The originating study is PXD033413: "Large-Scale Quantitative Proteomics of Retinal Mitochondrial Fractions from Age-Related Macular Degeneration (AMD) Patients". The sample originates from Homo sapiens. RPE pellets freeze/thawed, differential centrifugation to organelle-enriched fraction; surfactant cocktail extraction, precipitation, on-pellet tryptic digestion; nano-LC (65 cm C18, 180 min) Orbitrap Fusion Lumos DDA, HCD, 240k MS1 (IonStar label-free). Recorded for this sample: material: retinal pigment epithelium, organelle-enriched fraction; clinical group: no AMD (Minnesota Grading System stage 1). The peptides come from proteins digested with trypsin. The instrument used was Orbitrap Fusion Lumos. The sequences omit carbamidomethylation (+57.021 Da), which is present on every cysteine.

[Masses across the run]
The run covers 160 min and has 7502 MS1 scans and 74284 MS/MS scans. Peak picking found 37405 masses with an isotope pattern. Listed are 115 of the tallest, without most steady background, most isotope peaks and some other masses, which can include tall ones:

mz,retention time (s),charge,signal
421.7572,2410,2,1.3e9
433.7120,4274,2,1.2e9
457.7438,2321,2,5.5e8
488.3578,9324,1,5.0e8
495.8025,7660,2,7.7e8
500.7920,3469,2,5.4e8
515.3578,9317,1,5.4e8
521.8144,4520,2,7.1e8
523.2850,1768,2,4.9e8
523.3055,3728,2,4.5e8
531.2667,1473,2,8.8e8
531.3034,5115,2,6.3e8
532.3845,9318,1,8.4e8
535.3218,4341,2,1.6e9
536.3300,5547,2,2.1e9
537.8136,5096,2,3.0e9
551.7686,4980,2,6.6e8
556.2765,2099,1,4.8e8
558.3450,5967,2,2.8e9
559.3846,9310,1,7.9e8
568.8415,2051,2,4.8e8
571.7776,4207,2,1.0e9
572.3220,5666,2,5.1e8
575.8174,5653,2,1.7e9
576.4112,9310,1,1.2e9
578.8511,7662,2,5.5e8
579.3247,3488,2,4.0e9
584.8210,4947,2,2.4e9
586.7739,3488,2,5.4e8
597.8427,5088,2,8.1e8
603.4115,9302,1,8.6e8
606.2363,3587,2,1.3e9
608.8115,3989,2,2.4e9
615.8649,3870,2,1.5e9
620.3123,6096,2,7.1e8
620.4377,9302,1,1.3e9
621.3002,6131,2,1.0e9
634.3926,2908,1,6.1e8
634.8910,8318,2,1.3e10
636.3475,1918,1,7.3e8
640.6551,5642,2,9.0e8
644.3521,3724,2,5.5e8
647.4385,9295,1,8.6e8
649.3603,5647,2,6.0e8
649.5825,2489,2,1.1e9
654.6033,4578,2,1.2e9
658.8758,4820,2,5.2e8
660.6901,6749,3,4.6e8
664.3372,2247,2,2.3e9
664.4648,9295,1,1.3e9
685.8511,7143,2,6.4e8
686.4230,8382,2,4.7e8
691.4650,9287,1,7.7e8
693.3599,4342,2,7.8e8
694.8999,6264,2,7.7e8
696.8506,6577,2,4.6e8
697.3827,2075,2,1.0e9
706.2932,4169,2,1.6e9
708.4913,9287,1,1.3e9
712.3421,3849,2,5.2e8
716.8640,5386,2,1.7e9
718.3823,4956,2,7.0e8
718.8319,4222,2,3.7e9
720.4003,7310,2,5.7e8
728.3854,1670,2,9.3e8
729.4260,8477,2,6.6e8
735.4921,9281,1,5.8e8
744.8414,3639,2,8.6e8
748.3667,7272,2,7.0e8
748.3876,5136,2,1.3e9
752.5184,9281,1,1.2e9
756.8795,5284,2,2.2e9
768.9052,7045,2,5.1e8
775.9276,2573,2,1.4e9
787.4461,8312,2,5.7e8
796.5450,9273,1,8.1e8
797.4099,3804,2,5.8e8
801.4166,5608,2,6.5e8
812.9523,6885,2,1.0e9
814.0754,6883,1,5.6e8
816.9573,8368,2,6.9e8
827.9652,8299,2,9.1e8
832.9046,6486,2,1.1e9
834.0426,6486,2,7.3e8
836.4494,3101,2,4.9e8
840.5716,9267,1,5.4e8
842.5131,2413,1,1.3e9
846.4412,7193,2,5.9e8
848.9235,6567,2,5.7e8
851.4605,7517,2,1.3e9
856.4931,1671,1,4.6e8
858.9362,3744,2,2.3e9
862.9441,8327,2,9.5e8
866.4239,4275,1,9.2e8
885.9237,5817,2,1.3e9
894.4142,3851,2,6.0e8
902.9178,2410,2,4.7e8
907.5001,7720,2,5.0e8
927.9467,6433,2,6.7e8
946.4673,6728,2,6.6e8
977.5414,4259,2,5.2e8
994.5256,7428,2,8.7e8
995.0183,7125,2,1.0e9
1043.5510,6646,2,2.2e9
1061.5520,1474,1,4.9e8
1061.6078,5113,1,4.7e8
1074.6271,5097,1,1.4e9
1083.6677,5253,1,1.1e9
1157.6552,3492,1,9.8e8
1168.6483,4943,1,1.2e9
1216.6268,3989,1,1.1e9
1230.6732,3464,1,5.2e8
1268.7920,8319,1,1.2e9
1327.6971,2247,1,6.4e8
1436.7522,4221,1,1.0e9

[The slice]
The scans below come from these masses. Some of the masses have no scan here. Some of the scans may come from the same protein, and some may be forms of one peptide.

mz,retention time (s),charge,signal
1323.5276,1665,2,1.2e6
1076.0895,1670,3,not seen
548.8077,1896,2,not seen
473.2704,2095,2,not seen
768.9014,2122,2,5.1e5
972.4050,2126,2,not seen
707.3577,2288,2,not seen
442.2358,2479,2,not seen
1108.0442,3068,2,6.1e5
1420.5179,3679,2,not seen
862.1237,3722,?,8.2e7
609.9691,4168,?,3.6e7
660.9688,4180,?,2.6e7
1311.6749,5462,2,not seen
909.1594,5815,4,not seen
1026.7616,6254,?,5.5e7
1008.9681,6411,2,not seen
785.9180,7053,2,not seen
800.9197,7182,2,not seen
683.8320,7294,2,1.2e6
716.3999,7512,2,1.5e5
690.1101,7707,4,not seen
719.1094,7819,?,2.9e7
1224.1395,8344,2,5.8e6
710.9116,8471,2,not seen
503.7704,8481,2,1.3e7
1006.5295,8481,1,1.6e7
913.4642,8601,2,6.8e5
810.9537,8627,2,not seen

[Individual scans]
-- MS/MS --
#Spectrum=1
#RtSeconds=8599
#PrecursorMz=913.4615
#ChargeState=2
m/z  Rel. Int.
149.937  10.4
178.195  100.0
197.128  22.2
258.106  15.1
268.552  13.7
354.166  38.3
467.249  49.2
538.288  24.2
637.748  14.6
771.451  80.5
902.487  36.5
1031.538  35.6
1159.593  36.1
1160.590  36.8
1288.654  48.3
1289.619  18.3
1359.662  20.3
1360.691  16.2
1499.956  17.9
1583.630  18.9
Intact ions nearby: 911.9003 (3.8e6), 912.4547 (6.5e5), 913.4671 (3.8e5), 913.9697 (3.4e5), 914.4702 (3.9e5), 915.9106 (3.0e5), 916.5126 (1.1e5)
Candidates:
  [Glu->pyro-Glu]-EIEIAEQEMPALMALR: 0.40
Protein: Adenosylhomocysteinase 3 (AHCYL2, Q96HN2), if the peptide is right
Annotated peaks:
* 771.451 = y7
* 902.487 = y8 +M
* 1031.538 = y9 +E
* 1159.593 = y10 +Q
* 1288.654 = y11 +E
* 1359.662 = y12 +A
* 354.166 = b3 +[Glu->pyro-Glu]-EIE
* 467.249 = b4 +I
* 538.288 = b5 +A
* 197.128 = a2
* 258.106 = EQ internal
* 1160.590 = y10 isotope

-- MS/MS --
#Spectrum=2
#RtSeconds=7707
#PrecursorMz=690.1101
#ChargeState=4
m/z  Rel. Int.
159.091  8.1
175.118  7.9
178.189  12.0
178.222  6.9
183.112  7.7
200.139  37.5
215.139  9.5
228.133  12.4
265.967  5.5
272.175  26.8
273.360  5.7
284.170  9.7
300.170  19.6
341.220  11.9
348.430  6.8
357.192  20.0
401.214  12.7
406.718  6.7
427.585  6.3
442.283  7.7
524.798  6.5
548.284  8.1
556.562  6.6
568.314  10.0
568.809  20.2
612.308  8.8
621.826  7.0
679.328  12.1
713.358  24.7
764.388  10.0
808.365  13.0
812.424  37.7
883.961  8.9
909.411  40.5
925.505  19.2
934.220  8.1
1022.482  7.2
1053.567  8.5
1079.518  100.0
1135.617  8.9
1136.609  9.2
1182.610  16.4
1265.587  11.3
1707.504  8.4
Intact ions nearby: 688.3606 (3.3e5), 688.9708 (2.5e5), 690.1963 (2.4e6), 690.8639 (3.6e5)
Candidates:
  NLLLGEHDVPLTCIEQIVTVNDHK: 0.90
Protein: Myotubularin-related protein 10 (MTMR10, Q9NXD2)
Annotated peaks:
* 284.170 = y2 +HK
* 612.308 = y5 +VND
* 713.358 = y6 +T
* 812.424 = y7 +V
* 406.718 = y7++
* 925.505 = y8 +I
* 1053.567 = y9 +Q
* 1182.610 = y10 +E
* 883.961 = y15++
* 228.133 = b2 +NL
* 341.220 = b3 +L
* 200.139 = a2

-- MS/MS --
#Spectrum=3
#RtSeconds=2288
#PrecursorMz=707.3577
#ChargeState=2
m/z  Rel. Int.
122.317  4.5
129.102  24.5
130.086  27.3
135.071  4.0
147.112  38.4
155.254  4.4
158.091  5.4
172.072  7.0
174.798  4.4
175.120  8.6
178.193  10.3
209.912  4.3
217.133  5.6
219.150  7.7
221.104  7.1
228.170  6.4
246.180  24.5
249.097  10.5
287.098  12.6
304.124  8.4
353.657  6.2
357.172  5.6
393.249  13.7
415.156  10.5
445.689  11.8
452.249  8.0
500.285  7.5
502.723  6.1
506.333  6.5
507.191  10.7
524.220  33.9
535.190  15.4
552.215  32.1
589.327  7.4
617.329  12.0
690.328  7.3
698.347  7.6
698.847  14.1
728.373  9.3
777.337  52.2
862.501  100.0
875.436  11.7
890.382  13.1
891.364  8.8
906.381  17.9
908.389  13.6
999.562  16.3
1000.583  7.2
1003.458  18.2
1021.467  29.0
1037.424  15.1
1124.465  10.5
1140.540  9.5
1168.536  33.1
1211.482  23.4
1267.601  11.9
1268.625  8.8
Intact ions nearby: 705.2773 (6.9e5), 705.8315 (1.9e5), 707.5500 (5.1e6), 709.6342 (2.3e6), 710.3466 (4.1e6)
Candidates:
  NGDQHPSATLFVK: 0.99
Protein: 1-phosphatidylinositol 4,5-bisphosphate phosphodiesterase delta-1 (PLCD1, P51178)
Annotated peaks:
* 147.112 = y1 +K
* 246.180 = y2 +V
* 393.249 = y3 +F
* 506.333 = y4 +L
* 862.501 = y8
* 999.562 = y9 +H
* 500.285 = y9++
* 172.072 = b2 +NG
* 287.098 = b3 +D
* 415.156 = b4 +Q
* 552.215 = b5 +H
* 908.389 = b9
* 1021.467 = b10 +L
* 1168.536 = b11 +F
* 1267.601 = b12 +V
* 129.102 = y1-H2O
* 130.086 = y1-NH3
* 228.170 = y2-H2O
* 535.190 = b5-NH3
* 890.382 = b9-H2O
* 891.364 = b9-NH3
* 445.689 = b9-H2O++
* 1003.458 = b10-H2O
* 502.723 = b10-NH3++
* 524.220 = a5
* 1140.540 = a11
* 698.347 = prec-H2O++
* 698.847 = prec-NH3++
* 617.329 = PSATLF internal

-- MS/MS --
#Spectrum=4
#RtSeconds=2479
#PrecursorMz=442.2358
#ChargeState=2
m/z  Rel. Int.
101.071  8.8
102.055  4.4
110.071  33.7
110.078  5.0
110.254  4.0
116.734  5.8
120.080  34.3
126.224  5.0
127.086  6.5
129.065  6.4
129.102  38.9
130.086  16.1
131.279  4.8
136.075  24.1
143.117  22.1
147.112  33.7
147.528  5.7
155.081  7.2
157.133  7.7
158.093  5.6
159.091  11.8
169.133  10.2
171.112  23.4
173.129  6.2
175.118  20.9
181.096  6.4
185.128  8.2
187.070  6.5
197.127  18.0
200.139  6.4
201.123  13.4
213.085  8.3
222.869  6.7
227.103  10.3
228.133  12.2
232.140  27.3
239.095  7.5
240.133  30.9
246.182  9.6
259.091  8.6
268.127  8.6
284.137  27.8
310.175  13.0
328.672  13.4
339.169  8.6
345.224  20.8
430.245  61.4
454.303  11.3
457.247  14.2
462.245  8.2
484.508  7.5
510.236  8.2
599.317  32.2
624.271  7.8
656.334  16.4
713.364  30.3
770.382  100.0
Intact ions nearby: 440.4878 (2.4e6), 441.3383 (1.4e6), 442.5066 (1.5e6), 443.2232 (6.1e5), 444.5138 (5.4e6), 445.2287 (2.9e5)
Candidates:
  LGGPEPWK: 0.98
Protein: Chloride channel protein 2 (CLCN2, P51788)
Annotated peaks:
* 147.112 = y1 +K
* 430.245 = y3 +PW
* 656.334 = y5 +PE
* 328.672 = y5++
* 713.364 = y6 +G
* 770.382 = y7 +G
* 171.112 = b2 +LG
* 228.133 = b3 +G
* 129.102 = y1-H2O
* 130.086 = y1-NH3
* 143.117 = a2
* 200.139 = a3
* 510.236 = PEPW internal
* 102.055 = imm. E
* 159.091 = imm. W

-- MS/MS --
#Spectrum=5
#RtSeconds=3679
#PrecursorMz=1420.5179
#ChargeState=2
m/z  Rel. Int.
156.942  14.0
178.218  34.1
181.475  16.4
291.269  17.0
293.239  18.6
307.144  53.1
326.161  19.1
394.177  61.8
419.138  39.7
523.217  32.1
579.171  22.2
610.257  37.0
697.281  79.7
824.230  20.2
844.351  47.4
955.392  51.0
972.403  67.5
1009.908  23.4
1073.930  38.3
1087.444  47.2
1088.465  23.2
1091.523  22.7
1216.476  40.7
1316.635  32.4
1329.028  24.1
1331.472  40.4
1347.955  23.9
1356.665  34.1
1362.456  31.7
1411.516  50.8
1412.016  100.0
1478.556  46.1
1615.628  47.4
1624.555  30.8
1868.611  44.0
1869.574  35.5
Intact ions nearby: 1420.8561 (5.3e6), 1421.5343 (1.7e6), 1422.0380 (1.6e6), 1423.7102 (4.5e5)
Candidates:
  CFQ[Ammonia-loss]CDENKCHFDEDQFSSESCK: 0.70
Protein: Integrin beta-8 (ITGB8, P26012), if the peptide is right
Annotated peaks:
* 307.144 = y2 +CK
* 394.177 = y3 +S
* 523.217 = y4 +E
* 610.257 = y5 +S
* 697.281 = y6 +S
* 844.351 = y7 +F
* 972.403 = y8 +Q
* 1087.444 = y9 +D
* 1216.476 = y10 +E
* 1478.556 = y12 +FD
* 1615.628 = y13 +H
* 1073.930 = y17++
* 419.138 = b3 +CFQ[Ammonia-loss]
* 579.171 = b4 +C
* 1362.456 = b10
* 1624.555 = b12 +FD
* 1868.611 = b14 +ED
* 955.392 = y8-NH3
* 1411.516 = prec-H2O++
* 1412.016 = prec-NH3++

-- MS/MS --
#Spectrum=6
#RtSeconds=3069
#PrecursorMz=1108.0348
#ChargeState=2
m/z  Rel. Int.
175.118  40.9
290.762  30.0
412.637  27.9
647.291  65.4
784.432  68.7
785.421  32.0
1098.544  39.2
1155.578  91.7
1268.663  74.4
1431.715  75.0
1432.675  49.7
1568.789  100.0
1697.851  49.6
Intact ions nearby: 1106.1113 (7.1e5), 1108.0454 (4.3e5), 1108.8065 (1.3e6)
Candidates:
  SFFHQHYLGGQEPTPSNIR: 0.90
Protein: Large proline-rich protein BAG6 (BAG6, P46379)
Annotated peaks:
* 175.118 = y1 +R
* 784.432 = y7
* 1098.544 = y10 +GQE
* 1155.578 = y11 +G
* 1268.663 = y12 +L
* 1431.715 = y13 +Y
* 1568.789 = y14 +H
* 647.291 = b5

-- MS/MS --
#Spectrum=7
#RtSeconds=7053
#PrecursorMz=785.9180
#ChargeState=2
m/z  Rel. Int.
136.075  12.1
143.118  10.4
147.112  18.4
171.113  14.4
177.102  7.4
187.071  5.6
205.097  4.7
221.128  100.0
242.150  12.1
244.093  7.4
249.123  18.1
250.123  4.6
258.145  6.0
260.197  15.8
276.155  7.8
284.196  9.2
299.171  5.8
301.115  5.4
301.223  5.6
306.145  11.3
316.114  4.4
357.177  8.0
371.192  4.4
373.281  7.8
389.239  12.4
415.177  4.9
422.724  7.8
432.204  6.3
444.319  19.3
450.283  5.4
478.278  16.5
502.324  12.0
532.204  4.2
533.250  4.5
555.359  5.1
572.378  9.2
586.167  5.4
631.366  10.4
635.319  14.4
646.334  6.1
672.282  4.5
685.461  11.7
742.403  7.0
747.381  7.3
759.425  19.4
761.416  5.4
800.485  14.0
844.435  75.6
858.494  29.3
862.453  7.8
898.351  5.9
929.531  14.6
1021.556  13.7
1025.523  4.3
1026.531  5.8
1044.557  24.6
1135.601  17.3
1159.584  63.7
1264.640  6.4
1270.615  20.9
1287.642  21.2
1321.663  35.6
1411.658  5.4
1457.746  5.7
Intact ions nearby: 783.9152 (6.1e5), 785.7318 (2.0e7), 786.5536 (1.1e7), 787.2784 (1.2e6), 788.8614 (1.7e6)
Candidates:
  LGLQDDEDLQALLK: 0.99
Protein: a variant or close relative of 1-phosphatidylinositol 4,5-bisphosphate phosphodiesterase delta-1 (PLCD1, P51178)
Annotated peaks:
* 147.112 = y1 +K
* 260.197 = y2 +L
* 373.281 = y3 +L
* 444.319 = y4 +A
* 572.378 = y5 +Q
* 685.461 = y6 +L
* 800.485 = y7 +D
* 929.531 = y8 +E
* 1044.557 = y9 +D
* 1159.584 = y10 +D
* 1287.642 = y11 +Q
* 1457.746 = y13 +GL
* 171.113 = b2 +LG
* 284.196 = b3 +L
* 1270.615 = y11-NH3
* 635.319 = y11-H2O++
* 143.118 = a2
* 299.171 = GLQ internal
* 357.177 = LQD internal
Apparently also in the isolation window: HLGGIPWTYAEDAVPTLTPCR (3+), giving y3 432.204, b5 478.278, y4 533.250, y5 646.334, y6 747.381, y7 844.435, b8 862.453, b9 1025.523, b13 1411.658

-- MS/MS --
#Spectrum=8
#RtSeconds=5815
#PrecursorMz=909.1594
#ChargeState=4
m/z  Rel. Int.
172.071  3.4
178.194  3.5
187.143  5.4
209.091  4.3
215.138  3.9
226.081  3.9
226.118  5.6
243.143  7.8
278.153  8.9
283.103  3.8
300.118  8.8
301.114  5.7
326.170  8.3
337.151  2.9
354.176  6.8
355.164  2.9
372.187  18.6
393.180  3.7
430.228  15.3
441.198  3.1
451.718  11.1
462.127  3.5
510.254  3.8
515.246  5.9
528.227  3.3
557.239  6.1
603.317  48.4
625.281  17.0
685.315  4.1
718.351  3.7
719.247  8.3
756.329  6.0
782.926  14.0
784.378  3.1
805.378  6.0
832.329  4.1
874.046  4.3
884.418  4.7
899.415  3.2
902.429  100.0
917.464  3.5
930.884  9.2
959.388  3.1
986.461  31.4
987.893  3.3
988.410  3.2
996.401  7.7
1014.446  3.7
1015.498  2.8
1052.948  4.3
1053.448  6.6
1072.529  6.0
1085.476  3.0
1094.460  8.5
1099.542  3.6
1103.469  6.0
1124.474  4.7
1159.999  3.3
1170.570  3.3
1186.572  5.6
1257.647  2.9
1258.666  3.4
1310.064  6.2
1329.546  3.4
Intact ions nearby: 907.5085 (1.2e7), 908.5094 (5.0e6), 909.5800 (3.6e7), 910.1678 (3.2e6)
Candidates:
  NKEPSEVDDAEDKCENMITIENGIPSDPLDMK: 0.99
Protein: Collectrin (CLTRN, Q9HBJ8)
Annotated peaks:
* 278.153 = y2 +MK
* 393.180 = y3 +D
* 603.317 = y5 +PL
* 718.351 = y6 +D
* 805.378 = y7 +S
* 902.429 = y8 +P
* 451.718 = y8++
* 1015.498 = y9 +I
* 1072.529 = y10 +G
* 1186.572 = y11 +N
* 243.143 = b2 +NK
* 372.187 = b3 +E
* 685.315 = b6 +PSE
* 784.378 = b7 +V
* 899.415 = b8 +D
* 1014.446 = b9 +D
* 1085.476 = b10 +A
* 1329.546 = b12 +ED
* 930.884 = b16++
* 996.401 = b17++ +M
* 1052.948 = b18++ +I
* 1103.469 = b19++ +T
* 1159.999 = b20++ +I
* 1310.064 = b23++ +ENG
* 884.418 = y8-H2O
* 226.118 = b2-NH3
* 354.176 = b3-H2O
* 355.164 = b3-NH3
* 441.198 = b8-H2O++
* 987.893 = b17-NH3++
* 1094.460 = b19-H2O++
* 172.071 = NG internal
* 187.143 = IT-CO internal
* 215.138 = IT internal
* 283.103 = ENG-H2O internal
* 300.118 = PSD internal
* 301.114 = ENG internal
* 326.170 = DPL internal
* 510.254 = PSDPL internal
* 528.227 = PSEVD internal
* 625.281 = PSDPLD internal
* 1053.448 = b18++ isotope
Apparently also in the isolation window: DCGEWAIPGGMVDPGEK (2+), giving y4 430.228, b4 462.127, b6 719.247, b7 832.329, y10 986.461, y11 1099.542

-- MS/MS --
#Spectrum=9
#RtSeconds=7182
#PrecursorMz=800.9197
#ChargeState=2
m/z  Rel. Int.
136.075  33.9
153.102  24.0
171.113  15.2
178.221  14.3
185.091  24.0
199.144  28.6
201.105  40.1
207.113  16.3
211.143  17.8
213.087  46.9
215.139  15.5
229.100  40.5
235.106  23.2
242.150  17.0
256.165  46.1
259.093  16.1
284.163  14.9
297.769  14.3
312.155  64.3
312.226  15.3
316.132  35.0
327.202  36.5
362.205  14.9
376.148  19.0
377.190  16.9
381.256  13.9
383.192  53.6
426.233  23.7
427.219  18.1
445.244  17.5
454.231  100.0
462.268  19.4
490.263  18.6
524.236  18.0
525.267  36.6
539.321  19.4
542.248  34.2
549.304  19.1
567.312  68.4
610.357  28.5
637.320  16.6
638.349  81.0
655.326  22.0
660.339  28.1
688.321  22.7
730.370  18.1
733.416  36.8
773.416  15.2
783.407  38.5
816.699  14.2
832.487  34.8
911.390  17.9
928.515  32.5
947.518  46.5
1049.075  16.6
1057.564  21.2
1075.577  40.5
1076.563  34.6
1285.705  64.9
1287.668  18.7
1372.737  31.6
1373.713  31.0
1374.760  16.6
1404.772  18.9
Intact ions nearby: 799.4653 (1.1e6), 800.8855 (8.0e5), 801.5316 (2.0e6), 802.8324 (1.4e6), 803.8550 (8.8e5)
Candidates:
  PMSPLQDVSTIIGSR: 0.90
Protein: RAB11-binding protein RELCH (RELCH, Q9P260)
Annotated peaks:
* 733.416 = y7
* 832.487 = y8 +V
* 947.518 = y9 +D
* 1075.577 = y10 +Q
* 1285.705 = y12 +PL
* 1372.737 = y13 +S
* 229.100 = b2 +PM
* 316.132 = b3 +S
* 1057.564 = y10-H2O
* 201.105 = a2
* 426.233 = SPLQ internal
* 454.231 = PLQD internal

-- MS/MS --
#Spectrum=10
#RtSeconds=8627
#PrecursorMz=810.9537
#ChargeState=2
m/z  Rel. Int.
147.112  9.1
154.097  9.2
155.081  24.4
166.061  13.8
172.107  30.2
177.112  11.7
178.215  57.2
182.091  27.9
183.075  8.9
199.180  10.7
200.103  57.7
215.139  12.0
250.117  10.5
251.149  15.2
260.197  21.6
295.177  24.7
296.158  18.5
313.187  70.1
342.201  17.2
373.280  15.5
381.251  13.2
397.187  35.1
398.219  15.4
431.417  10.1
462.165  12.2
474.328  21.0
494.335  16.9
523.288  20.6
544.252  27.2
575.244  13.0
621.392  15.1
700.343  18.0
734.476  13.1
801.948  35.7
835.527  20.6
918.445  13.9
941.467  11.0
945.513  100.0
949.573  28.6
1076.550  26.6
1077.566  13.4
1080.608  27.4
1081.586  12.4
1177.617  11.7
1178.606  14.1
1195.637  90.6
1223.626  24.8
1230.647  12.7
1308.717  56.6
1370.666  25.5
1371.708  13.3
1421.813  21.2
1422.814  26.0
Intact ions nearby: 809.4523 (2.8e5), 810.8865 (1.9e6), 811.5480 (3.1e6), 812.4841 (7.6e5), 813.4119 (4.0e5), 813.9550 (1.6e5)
Candidates:
  QALIDMNTLFTLLK: 0.99
Protein: Iron-sulfur clusters transporter ABCB7, mitochondrial (ABCB7, O75027)
Annotated peaks:
* 147.112 = y1 +K
* 260.197 = y2 +L
* 373.280 = y3 +L
* 474.328 = y4 +T
* 621.392 = y5 +F
* 734.476 = y6 +L
* 835.527 = y7 +T
* 949.573 = y8 +N
* 1080.608 = y9 +M
* 1195.637 = y10 +D
* 1308.717 = y11 +I
* 1421.813 = y12 +L
* 200.103 = b2 +QA
* 313.187 = b3 +L
* 1177.617 = y10-H2O
* 1178.606 = y10-NH3
* 182.091 = b2-H2O
* 183.075 = b2-NH3
* 295.177 = b3-H2O
* 296.158 = b3-NH3
* 523.288 = b5-H2O
* 172.107 = a2
* 801.948 = prec-H2O++
* 215.139 = TL internal
* 342.201 = LID internal
* 462.165 = DMNT internal
* 1422.814 = y12 isotope

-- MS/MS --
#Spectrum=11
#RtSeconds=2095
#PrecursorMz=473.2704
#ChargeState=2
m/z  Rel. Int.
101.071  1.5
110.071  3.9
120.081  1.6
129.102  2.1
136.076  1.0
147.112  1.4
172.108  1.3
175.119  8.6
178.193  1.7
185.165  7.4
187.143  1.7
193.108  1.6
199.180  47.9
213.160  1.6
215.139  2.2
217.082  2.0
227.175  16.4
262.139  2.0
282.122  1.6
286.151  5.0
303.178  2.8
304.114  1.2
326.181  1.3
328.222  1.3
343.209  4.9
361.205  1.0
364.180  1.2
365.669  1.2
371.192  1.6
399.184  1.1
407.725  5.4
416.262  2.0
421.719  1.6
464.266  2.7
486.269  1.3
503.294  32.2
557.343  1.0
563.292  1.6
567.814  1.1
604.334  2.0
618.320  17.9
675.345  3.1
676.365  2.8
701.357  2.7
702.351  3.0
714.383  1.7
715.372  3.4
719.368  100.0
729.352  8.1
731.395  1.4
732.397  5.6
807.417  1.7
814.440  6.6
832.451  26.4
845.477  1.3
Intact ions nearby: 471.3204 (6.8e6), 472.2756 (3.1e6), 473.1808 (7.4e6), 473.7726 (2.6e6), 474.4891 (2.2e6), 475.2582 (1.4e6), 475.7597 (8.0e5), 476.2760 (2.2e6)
Candidates:
  ILTDSIQR: 0.99
Protein: Endoplasmic reticulum metallopeptidase 1 (ERMP1, Q7Z2K6)
Annotated peaks:
* 175.119 = y1 +R
* 303.178 = y2 +Q
* 416.262 = y3 +I
* 503.294 = y4 +S
* 618.320 = y5 +D
* 719.368 = y6 +T
* 832.451 = y7 +L
* 227.175 = b2 +IL
* 328.222 = b3 +T
* 286.151 = y2-NH3
* 486.269 = y4-NH3
* 701.357 = y6-H2O
* 814.440 = y7-H2O
* 407.725 = y7-H2O++
* 199.180 = a2
* 464.266 = prec-H2O++
* 187.143 = LT-CO internal
* 215.139 = LT internal
* 217.082 = TD internal
* 304.114 = TDS internal
* 101.071 = imm. Q

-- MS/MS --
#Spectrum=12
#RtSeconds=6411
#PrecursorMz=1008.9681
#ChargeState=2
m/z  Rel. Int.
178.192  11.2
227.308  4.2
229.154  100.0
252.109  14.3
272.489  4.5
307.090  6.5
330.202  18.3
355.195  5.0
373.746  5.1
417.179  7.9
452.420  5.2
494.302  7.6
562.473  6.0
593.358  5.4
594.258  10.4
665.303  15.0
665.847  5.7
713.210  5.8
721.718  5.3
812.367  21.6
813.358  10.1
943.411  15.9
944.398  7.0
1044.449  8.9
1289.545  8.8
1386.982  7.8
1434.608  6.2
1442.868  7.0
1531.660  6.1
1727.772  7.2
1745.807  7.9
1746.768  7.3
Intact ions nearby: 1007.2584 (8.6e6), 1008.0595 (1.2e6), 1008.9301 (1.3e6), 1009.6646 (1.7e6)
Candidates:
  GGHINDAFMTEDER[Deamidated]LTPL: 0.90
Protein: Collectrin (CLTRN, Q9HBJ8)
Annotated peaks:
* 229.154 = y2 +PL
* 330.202 = y3 +T
* 252.109 = b3 +GGH
* 594.258 = b6 +IND
* 665.303 = b7 +A
* 812.367 = b8 +F
* 943.411 = b9 +M
* 1044.449 = b10 +T

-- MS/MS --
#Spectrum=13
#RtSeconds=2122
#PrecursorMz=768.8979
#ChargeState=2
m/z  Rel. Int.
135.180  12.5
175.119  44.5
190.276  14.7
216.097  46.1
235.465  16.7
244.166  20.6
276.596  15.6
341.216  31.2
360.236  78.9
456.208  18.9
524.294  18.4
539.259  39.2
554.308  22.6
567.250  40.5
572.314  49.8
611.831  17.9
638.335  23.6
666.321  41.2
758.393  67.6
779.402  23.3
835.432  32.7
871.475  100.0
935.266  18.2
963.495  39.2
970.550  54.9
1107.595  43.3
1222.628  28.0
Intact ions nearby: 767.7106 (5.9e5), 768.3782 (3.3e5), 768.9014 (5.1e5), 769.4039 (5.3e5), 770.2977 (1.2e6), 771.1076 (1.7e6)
Candidates:
  SQVDHVIWPDGKR: 0.99
Protein: Adenosylhomocysteinase 3 (AHCYL2, Q96HN2) (or a close relative)
Annotated peaks:
* 175.119 = y1 +R
* 360.236 = y3 +GK
* 572.314 = y5 +PD
* 758.393 = y6 +W
* 871.475 = y7 +I
* 970.550 = y8 +V
* 1107.595 = y9 +H
* 554.308 = y9++
* 1222.628 = y10 +D
* 216.097 = b2 +SQ
* 567.250 = b5 +VDH
* 666.321 = b6 +V
* 779.402 = b7 +I
* 539.259 = a5

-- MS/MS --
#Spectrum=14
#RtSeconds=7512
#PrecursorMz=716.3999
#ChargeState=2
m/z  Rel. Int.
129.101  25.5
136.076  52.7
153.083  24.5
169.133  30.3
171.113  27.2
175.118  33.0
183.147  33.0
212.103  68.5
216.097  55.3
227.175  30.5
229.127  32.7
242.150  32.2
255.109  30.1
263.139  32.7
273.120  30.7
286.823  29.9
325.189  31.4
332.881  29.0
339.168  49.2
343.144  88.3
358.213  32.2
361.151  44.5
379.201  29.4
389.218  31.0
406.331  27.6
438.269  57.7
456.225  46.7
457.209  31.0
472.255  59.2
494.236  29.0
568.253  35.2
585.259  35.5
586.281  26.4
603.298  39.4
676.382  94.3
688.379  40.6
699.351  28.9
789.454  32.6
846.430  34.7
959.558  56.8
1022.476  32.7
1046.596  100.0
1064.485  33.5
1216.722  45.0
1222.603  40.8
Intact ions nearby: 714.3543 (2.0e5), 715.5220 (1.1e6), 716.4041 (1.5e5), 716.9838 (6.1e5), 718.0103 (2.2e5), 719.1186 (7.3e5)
Candidates:
  NTGISGILPGSLFR: 0.99
Protein: E3 ubiquitin-protein ligase MARCHF7 (MARCHF7, Q9H992)
Annotated peaks:
* 175.118 = y1 +R
* 676.382 = y6
* 789.454 = y7 +L
* 959.558 = y9 +GI
* 1046.596 = y10 +S
* 1216.722 = y12 +GI
* 216.097 = b2 +NT
* 273.120 = b3 +G
* 255.109 = b3-H2O

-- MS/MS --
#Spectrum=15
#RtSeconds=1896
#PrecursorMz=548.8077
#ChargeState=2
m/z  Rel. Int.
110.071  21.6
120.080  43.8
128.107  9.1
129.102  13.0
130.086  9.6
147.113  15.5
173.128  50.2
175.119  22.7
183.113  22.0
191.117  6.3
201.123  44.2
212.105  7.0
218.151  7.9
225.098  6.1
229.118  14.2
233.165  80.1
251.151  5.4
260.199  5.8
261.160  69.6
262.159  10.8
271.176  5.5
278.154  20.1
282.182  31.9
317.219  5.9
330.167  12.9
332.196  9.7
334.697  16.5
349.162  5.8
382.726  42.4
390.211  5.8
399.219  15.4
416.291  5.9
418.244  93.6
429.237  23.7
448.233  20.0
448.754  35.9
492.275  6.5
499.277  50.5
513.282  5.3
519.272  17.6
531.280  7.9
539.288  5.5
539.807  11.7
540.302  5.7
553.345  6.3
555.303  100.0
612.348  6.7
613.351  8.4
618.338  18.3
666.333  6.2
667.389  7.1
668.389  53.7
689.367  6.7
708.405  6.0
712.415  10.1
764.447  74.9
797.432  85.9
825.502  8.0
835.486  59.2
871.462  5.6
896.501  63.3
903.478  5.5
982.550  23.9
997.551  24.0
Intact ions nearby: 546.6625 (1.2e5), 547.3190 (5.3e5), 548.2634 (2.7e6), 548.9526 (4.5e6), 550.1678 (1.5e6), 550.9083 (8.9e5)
Candidates:
  VTVEIHGVSR: 0.99
Protein: 1-phosphatidylinositol 4,5-bisphosphate phosphodiesterase delta-1 (PLCD1, P51178)
Annotated peaks:
* 175.119 = y1 +R
* 418.244 = y4 +GVS
* 555.303 = y5 +H
* 278.154 = y5++
* 668.389 = y6 +I
* 334.697 = y6++
* 797.432 = y7 +E
* 399.219 = y7++
* 896.501 = y8 +V
* 448.754 = y8++
* 997.551 = y9 +T
* 499.277 = y9++
* 201.123 = b2 +VT
* 429.237 = b4 +VE
* 390.211 = y7-H2O++
* 183.113 = b2-H2O
* 282.182 = b3-H2O
* 173.128 = a2
* 539.807 = prec-H2O++
* 540.302 = prec-NH3++
* 229.118 = VE internal
* 251.151 = IH internal
* 330.167 = TVE internal
* 110.071 = imm. H
Apparently also in the isolation window: IFAPNHVVAK (2+), giving y1 147.113, y2 218.151, b2 261.160, y3 317.219, b3 332.196, y4 416.291, y5 553.345, y6 667.389, y7 764.447, y8 835.486, y9 982.550

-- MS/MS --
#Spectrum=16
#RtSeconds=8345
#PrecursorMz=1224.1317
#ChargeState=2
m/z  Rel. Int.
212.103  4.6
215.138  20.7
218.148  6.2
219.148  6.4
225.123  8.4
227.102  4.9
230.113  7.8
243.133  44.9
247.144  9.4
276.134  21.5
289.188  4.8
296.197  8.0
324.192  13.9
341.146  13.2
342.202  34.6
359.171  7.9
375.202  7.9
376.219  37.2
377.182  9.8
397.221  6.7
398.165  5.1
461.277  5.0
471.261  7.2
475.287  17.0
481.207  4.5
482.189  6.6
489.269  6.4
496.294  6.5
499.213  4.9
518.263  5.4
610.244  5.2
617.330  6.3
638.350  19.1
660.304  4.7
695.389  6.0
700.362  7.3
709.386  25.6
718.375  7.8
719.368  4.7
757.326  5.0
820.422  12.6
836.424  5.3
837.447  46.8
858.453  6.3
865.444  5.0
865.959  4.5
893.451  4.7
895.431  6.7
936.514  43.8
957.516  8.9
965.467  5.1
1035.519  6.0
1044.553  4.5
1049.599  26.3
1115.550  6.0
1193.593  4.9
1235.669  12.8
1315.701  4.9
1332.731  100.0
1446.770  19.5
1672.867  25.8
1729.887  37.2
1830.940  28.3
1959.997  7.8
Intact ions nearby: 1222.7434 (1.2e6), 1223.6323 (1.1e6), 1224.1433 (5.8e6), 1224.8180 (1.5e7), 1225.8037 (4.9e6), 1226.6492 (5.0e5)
Candidates:
  ELVFQTGPENPWLVQAYVSAAK: 0.99
Protein: Endoplasmic reticulum metallopeptidase 1 (ERMP1, Q7Z2K6)
Annotated peaks:
* 218.148 = y2 +AK
* 289.188 = y3 +A
* 376.219 = y4 +S
* 475.287 = y5 +V
* 638.350 = y6 +Y
* 709.386 = y7 +A
* 837.447 = y8 +Q
* 936.514 = y9 +V
* 1049.599 = y10 +L
* 1235.669 = y11 +W
* 1332.731 = y12 +P
* 1446.770 = y13 +N
* 1672.867 = y15 +PE
* 1729.887 = y16 +G
* 865.444 = y16++
* 1830.940 = y17 +T
* 243.133 = b2 +EL
* 342.202 = b3 +V
* 489.269 = b4 +F
* 617.330 = b5 +Q
* 718.375 = b6 +T
* 820.422 = y8-NH3
* 1315.701 = y12-NH3
* 225.123 = b2-H2O
* 324.192 = b3-H2O
* 471.261 = b4-H2O
* 700.362 = b6-H2O
* 215.138 = a2
* 461.277 = a4
* 212.103 = NP internal
* 219.148 = VF-CO internal
* 227.102 = PE internal
* 230.113 = QT internal
* 247.144 = VF internal
* 276.134 = FQ internal
* 341.146 = PEN internal
* 359.171 = FQT-H2O internal
* 375.202 = VFQ internal
* 377.182 = FQT internal
* 397.221 = PWL internal
* 398.165 = GPEN internal
* 496.294 = PWLV internal
* 695.389 = PWLVQA internal

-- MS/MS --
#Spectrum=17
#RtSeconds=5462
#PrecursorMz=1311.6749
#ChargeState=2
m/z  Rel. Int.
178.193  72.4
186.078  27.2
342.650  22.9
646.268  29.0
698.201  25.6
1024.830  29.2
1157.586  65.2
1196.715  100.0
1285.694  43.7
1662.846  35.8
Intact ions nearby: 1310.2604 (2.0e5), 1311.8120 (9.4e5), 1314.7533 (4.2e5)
Candidates:
  ATGSPVSIFVYDVKPGAEEQTQVAK isolated at M+1: 0.60
Protein: N-terminal kinase-like protein (SCYL1, Q96KG9), if the peptide is right
Annotated peaks:
* 1157.586 = y11
* 1285.694 = y12 +K
* 1662.846 = y15 +YDV

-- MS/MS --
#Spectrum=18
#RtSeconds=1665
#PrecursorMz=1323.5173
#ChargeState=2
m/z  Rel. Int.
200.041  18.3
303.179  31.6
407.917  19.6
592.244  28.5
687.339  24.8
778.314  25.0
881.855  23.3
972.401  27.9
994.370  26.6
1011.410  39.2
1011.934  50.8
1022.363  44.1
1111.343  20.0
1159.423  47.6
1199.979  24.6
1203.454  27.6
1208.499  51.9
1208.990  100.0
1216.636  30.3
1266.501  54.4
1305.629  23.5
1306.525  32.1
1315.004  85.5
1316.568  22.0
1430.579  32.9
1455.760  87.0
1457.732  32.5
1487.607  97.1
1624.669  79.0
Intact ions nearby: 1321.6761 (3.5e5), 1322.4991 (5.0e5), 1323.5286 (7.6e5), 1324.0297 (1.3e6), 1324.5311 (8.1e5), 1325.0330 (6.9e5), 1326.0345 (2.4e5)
Candidates:
  DDFSCPYHHGNLCAGHGECEAGR: 0.99
Protein: Integrin beta-8 (ITGB8, P26012)
Annotated peaks:
* 303.179 = y3 +AGR
* 592.244 = y5 +CE
* 778.314 = y7 +GE
* 972.401 = y9 +GH
* 1203.454 = y11 +CA
* 1316.568 = y12 +L
* 1430.579 = y13 +N
* 1487.607 = y14 +G
* 1624.669 = y15 +H
* 1011.410 = y18++ +PYH
* 1208.499 = y21++ +FSC
* 1022.363 = b8
* 1159.423 = b9 +H
* 1199.979 = y21-NH3++
* 994.370 = a8
* 1315.004 = prec-NH3++

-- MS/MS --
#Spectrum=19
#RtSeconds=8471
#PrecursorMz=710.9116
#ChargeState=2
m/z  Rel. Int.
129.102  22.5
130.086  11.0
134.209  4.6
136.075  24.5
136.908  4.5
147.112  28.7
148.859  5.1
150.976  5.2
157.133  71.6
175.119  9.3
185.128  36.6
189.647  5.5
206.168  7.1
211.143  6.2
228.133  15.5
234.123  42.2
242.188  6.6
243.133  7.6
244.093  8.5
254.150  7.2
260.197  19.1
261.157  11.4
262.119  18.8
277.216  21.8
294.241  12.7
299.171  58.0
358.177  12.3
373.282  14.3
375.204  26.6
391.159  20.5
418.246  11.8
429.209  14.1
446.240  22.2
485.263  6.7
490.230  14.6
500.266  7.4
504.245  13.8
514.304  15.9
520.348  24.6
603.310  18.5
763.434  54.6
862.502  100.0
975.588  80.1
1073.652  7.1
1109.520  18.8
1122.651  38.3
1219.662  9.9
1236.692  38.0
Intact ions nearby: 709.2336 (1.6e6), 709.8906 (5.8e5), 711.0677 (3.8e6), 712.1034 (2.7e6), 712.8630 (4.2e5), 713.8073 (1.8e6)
Candidates:
  ALNFLVNEFLLK: 0.99
Protein: RAB11-binding protein RELCH (RELCH, Q9P260)
Annotated peaks:
* 147.112 = y1 +K
* 260.197 = y2 +L
* 373.282 = y3 +L
* 520.348 = y4 +F
* 763.434 = y6 +NE
* 862.502 = y7 +V
* 975.588 = y8 +L
* 1122.651 = y9 +F
* 1236.692 = y10 +N
* 185.128 = b2 +AL
* 299.171 = b3 +N
* 446.240 = b4 +F
* 129.102 = y1-H2O
* 130.086 = y1-NH3
* 242.188 = y2-H2O
* 1219.662 = y10-NH3
* 429.209 = b4-NH3
* 157.133 = a2
* 418.246 = a4
* 228.133 = LN internal
* 234.123 = NF-CO internal
* 244.093 = NE internal
* 261.157 = FL internal
* 262.119 = NF internal
* 375.204 = LNF internal
* 391.159 = NEF internal
* 490.230 = VNEF internal
* 504.245 = NEFL internal

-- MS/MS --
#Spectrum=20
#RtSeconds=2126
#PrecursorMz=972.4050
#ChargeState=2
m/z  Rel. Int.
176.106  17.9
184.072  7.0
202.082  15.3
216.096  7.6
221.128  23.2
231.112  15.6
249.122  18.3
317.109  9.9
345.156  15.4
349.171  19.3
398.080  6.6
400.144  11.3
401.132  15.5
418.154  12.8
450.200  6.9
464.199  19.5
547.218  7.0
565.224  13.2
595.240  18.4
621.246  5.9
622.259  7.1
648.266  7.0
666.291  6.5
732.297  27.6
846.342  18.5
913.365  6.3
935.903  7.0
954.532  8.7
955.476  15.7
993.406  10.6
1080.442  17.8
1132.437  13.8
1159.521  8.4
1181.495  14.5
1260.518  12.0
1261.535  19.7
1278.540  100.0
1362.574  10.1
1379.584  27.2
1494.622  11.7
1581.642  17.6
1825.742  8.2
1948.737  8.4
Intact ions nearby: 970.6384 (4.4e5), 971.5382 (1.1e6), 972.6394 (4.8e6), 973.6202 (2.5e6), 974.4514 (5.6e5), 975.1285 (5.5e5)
Candidates:
  FTNSDTPTSFNHMDSDK: 0.99
Protein: Torsin-1A-interacting protein 2 (TOR1AIP2, Q8NFQ8)
Annotated peaks:
* 349.171 = y3 +SDK
* 464.199 = y4 +D
* 595.240 = y5 +M
* 732.297 = y6 +H
* 846.342 = y7 +N
* 993.406 = y8 +F
* 1080.442 = y9 +S
* 1181.495 = y10 +T
* 1278.540 = y11 +P
* 1379.584 = y12 +T
* 1494.622 = y13 +D
* 1581.642 = y14 +S
* 249.122 = b2 +FT
* 450.200 = b4 +NS
* 565.224 = b5 +D
* 1260.518 = y11-H2O
* 1362.574 = y12-NH3
* 231.112 = b2-H2O
* 345.156 = b3-H2O
* 547.218 = b5-H2O
* 648.266 = b6-H2O
* 666.291 = b12-H2O++
* 221.128 = a2
* 184.072 = NS-H2O internal
* 202.082 = NS internal
* 216.096 = TN internal
* 317.109 = NSD internal
* 418.154 = TNSD internal

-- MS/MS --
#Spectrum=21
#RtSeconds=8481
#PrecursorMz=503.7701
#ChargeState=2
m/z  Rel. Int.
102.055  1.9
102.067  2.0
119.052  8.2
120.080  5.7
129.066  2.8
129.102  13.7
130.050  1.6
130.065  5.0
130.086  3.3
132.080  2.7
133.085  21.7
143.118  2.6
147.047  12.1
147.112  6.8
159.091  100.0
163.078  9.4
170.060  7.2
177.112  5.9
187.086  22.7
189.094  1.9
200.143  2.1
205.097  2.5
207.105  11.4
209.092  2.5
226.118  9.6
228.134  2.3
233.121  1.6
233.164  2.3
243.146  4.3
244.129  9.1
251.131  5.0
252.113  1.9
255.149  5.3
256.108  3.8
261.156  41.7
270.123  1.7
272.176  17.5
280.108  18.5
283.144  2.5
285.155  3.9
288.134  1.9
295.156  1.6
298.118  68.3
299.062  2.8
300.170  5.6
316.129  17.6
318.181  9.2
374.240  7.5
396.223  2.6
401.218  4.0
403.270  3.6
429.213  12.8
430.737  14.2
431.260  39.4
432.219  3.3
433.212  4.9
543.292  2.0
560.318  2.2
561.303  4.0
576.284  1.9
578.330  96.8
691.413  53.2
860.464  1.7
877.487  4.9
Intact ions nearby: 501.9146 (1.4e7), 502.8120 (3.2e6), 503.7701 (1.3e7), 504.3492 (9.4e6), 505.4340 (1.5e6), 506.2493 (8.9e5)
Candidates:
  [Acetyl]-SWLFGINK: 0.99
Protein: ATPase family AAA domain-containing protein 3A (ATAD3A, Q9NVI7)
Annotated peaks:
* 147.112 = y1 +K
* 261.156 = y2 +N
* 374.240 = y3 +I
* 431.260 = y4 +G
* 578.330 = y5 +F
* 691.413 = y6 +L
* 877.487 = y7 +W
* 130.050 = b1 +[Acetyl]-S
* 316.129 = b2 +W
* 429.213 = b3 +L
* 576.284 = b4 +F
* 129.102 = y1-H2O
* 130.086 = y1-NH3
* 243.146 = y2-H2O
* 244.129 = y2-NH3
* 561.303 = y5-NH3
* 860.464 = y7-NH3
* 430.737 = y7-NH3++
* 298.118 = b2-H2O
* 102.055 = a1
* 288.134 = a2
* 401.218 = a3
* 205.097 = FG internal
* 228.134 = IN internal
* 272.176 = WL-CO internal
* 285.155 = GIN internal
* 300.170 = WL internal
* 318.181 = LFG internal
* 120.080 = imm. F
* 159.091 = imm. W

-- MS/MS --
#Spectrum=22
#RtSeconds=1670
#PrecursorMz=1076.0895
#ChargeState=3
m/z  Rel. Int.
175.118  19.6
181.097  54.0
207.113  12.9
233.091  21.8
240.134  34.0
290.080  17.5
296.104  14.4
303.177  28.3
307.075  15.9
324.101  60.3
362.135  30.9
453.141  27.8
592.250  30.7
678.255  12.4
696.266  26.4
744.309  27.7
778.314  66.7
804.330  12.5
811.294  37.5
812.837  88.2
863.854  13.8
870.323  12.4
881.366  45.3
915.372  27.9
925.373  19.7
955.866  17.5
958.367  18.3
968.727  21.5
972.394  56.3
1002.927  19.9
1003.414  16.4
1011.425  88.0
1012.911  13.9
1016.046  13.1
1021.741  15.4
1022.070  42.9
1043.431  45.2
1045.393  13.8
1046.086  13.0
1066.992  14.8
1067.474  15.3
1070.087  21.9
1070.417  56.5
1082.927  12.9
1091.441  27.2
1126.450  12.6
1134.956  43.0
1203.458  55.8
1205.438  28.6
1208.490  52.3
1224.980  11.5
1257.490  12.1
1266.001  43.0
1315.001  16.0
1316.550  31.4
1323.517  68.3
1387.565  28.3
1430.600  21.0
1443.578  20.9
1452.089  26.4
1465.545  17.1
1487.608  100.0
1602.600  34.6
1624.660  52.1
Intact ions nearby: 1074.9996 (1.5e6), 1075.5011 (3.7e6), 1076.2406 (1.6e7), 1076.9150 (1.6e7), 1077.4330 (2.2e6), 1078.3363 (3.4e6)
Against scan 18, this peptide measures about 580.23 Da heavier. The peaks in common include scan 18's y9, y11, y12, y13, y14, y15, y18++ and y21++. Moved by the same mass: scan 18's b8 to 1602.600 (b12 here).
Candidates:
  YCEKDDFSCPYHHGNLCAGHGECEAGR: 0.99
Protein: Integrin beta-8 (ITGB8, P26012)
Annotated peaks:
* 175.118 = y1 +R
* 303.177 = y3 +AG
* 592.250 = y5 +CE
* 778.314 = y7 +GE
* 915.372 = y8 +H
* 972.394 = y9 +G
* 1043.431 = y10 +A
* 1203.458 = y11 +C
* 1316.550 = y12 +L
* 1430.600 = y13 +N
* 1487.608 = y14 +G
* 744.309 = y14++
* 1624.660 = y15 +H
* 812.837 = y15++
* 881.366 = y16++ +H
* 1011.425 = y18++ +PY
* 1091.441 = y19++ +C
* 1134.956 = y20++ +S
* 1208.490 = y21++ +F
* 1266.001 = y22++ +D
* 1323.517 = y23++ +D
* 1387.565 = y24++ +K
* 925.373 = y24+++
* 1452.089 = y25++ +E
* 1021.741 = y26+++ +C
* 324.101 = b2 +YC
* 453.141 = b3 +E
* 696.266 = b5 +KD
* 811.294 = b6 +D
* 958.367 = b7 +F
* 1045.393 = b8 +S
* 1465.545 = b11 +CPY
* 1602.600 = b12 +H
* 870.323 = b13++ +H
* 955.866 = b15++ +GN
* 1224.980 = b20++
* 804.330 = y15-NH3++
* 1082.927 = y19-NH3++
* 1126.450 = y20-NH3++
* 1257.490 = y22-NH3++
* 1315.001 = y23-NH3++
* 1443.578 = y25-NH3++
* 678.255 = b5-H2O
* 296.104 = a2
* 1070.087 = prec-H2O+++
* 1070.417 = prec-NH3+++
* 290.080 = CE internal
* 1022.070 = y26+++ isotope

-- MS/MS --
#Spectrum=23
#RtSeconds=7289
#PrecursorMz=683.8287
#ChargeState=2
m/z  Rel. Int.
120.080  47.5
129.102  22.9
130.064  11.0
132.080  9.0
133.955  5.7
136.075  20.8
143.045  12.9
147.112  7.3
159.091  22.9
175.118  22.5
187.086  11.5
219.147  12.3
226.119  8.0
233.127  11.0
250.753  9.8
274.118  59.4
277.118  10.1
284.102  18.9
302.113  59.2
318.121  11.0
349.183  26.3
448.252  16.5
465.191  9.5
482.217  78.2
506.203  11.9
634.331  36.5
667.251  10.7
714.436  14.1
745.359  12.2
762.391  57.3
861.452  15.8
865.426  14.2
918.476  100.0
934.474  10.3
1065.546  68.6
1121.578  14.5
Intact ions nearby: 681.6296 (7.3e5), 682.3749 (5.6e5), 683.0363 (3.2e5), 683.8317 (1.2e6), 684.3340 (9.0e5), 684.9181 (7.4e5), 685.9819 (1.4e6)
Candidates:
  DWFGVQWVSSR: 0.99
Protein: Rod outer segment membrane protein 1 (ROM1, Q03395)
Annotated peaks:
* 175.118 = y1 +R
* 349.183 = y3 +SS
* 448.252 = y4 +V
* 634.331 = y5 +W
* 762.391 = y6 +Q
* 861.452 = y7 +V
* 918.476 = y8 +G
* 1065.546 = y9 +F
* 302.113 = b2 +DW
* 506.203 = b4 +FG
* 745.359 = y6-NH3
* 284.102 = b2-H2O
* 274.118 = a2
* 120.080 = imm. F
* 159.091 = imm. W

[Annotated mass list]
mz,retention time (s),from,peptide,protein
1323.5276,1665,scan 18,DDFSCPYHHGNLCAGHGECEAGR,ITGB8
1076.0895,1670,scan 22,YCEKDDFSCPYHHGNLCAGHGECEAGR,ITGB8
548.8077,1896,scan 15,VTVEIHGVSR,PLCD1
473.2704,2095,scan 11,ILTDSIQR,ERMP1
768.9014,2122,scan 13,SQVDHVIWPDGKR,AHCYL2 (or a close relative)
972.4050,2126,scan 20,FTNSDTPTSFNHMDSDK,TOR1AIP2
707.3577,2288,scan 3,NGDQHPSATLFVK,PLCD1
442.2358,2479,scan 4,LGGPEPWK,CLCN2
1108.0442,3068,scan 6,SFFHQHYLGGQEPTPSNIR,BAG6
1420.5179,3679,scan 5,CFQ[Ammonia-loss]CDENKCHFDEDQFSSESCK (uncertain),"ITGB8, if the peptide is right"
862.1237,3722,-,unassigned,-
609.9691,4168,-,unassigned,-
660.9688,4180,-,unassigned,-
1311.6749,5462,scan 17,ATGSPVSIFVYDVKPGAEEQTQVAK isolated at M+1 (uncertain),"SCYL1, if the peptide is right"
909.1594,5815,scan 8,NKEPSEVDDAEDKCENMITIENGIPSDPLDMK,CLTRN
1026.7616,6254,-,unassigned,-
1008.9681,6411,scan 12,GGHINDAFMTEDER[Deamidated]LTPL,CLTRN
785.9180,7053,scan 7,LGLQDDEDLQALLK,a variant or close relative of PLCD1
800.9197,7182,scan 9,PMSPLQDVSTIIGSR,RELCH
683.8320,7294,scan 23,DWFGVQWVSSR,ROM1
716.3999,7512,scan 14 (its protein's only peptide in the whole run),NTGISGILPGSLFR,MARCHF7 (rests on one peptide)
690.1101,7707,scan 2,NLLLGEHDVPLTCIEQIVTVNDHK,MTMR10
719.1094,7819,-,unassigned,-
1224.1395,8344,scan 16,ELVFQTGPENPWLVQAYVSAAK,ERMP1
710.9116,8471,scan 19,ALNFLVNEFLLK,RELCH
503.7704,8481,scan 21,[Acetyl]-SWLFGINK,ATAD3A
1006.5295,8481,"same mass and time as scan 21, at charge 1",[Acetyl]-SWLFGINK,ATAD3A
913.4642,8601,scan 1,[Glu->pyro-Glu]-EIEIAEQEMPALMALR (only a guess),"AHCYL2, if the peptide is right"
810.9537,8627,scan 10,QALIDMNTLFTLLK,ABCB7

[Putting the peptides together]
- Scans 3, 7 and 15: 3 peptides of 1-phosphatidylinositol 4,5-bisphosphate phosphodiesterase delta-1 (PLCD1, P51178) or of its close relatives.
- Scans 8 and 12: 2 peptides of Collectrin (CLTRN, Q9HBJ8). These scans cover residues 173-222 of its 222 residues.
- Scans 9 and 19: 2 peptides of RAB11-binding protein RELCH (RELCH, Q9P260). These scans cover residues 258-269 and 790-804 of its 1216 residues.
- Scans 11 and 16: 2 peptides of Endoplasmic reticulum metallopeptidase 1 (ERMP1, Q7Z2K6). These scans cover residues 286-307 and 363-370 of its 904 residues.
- Scans 18 and 22: 2 peptides of Integrin beta-8 (ITGB8, P26012). These scans cover residues 545-571 of its 769 residues. Scan 5 may belong here too.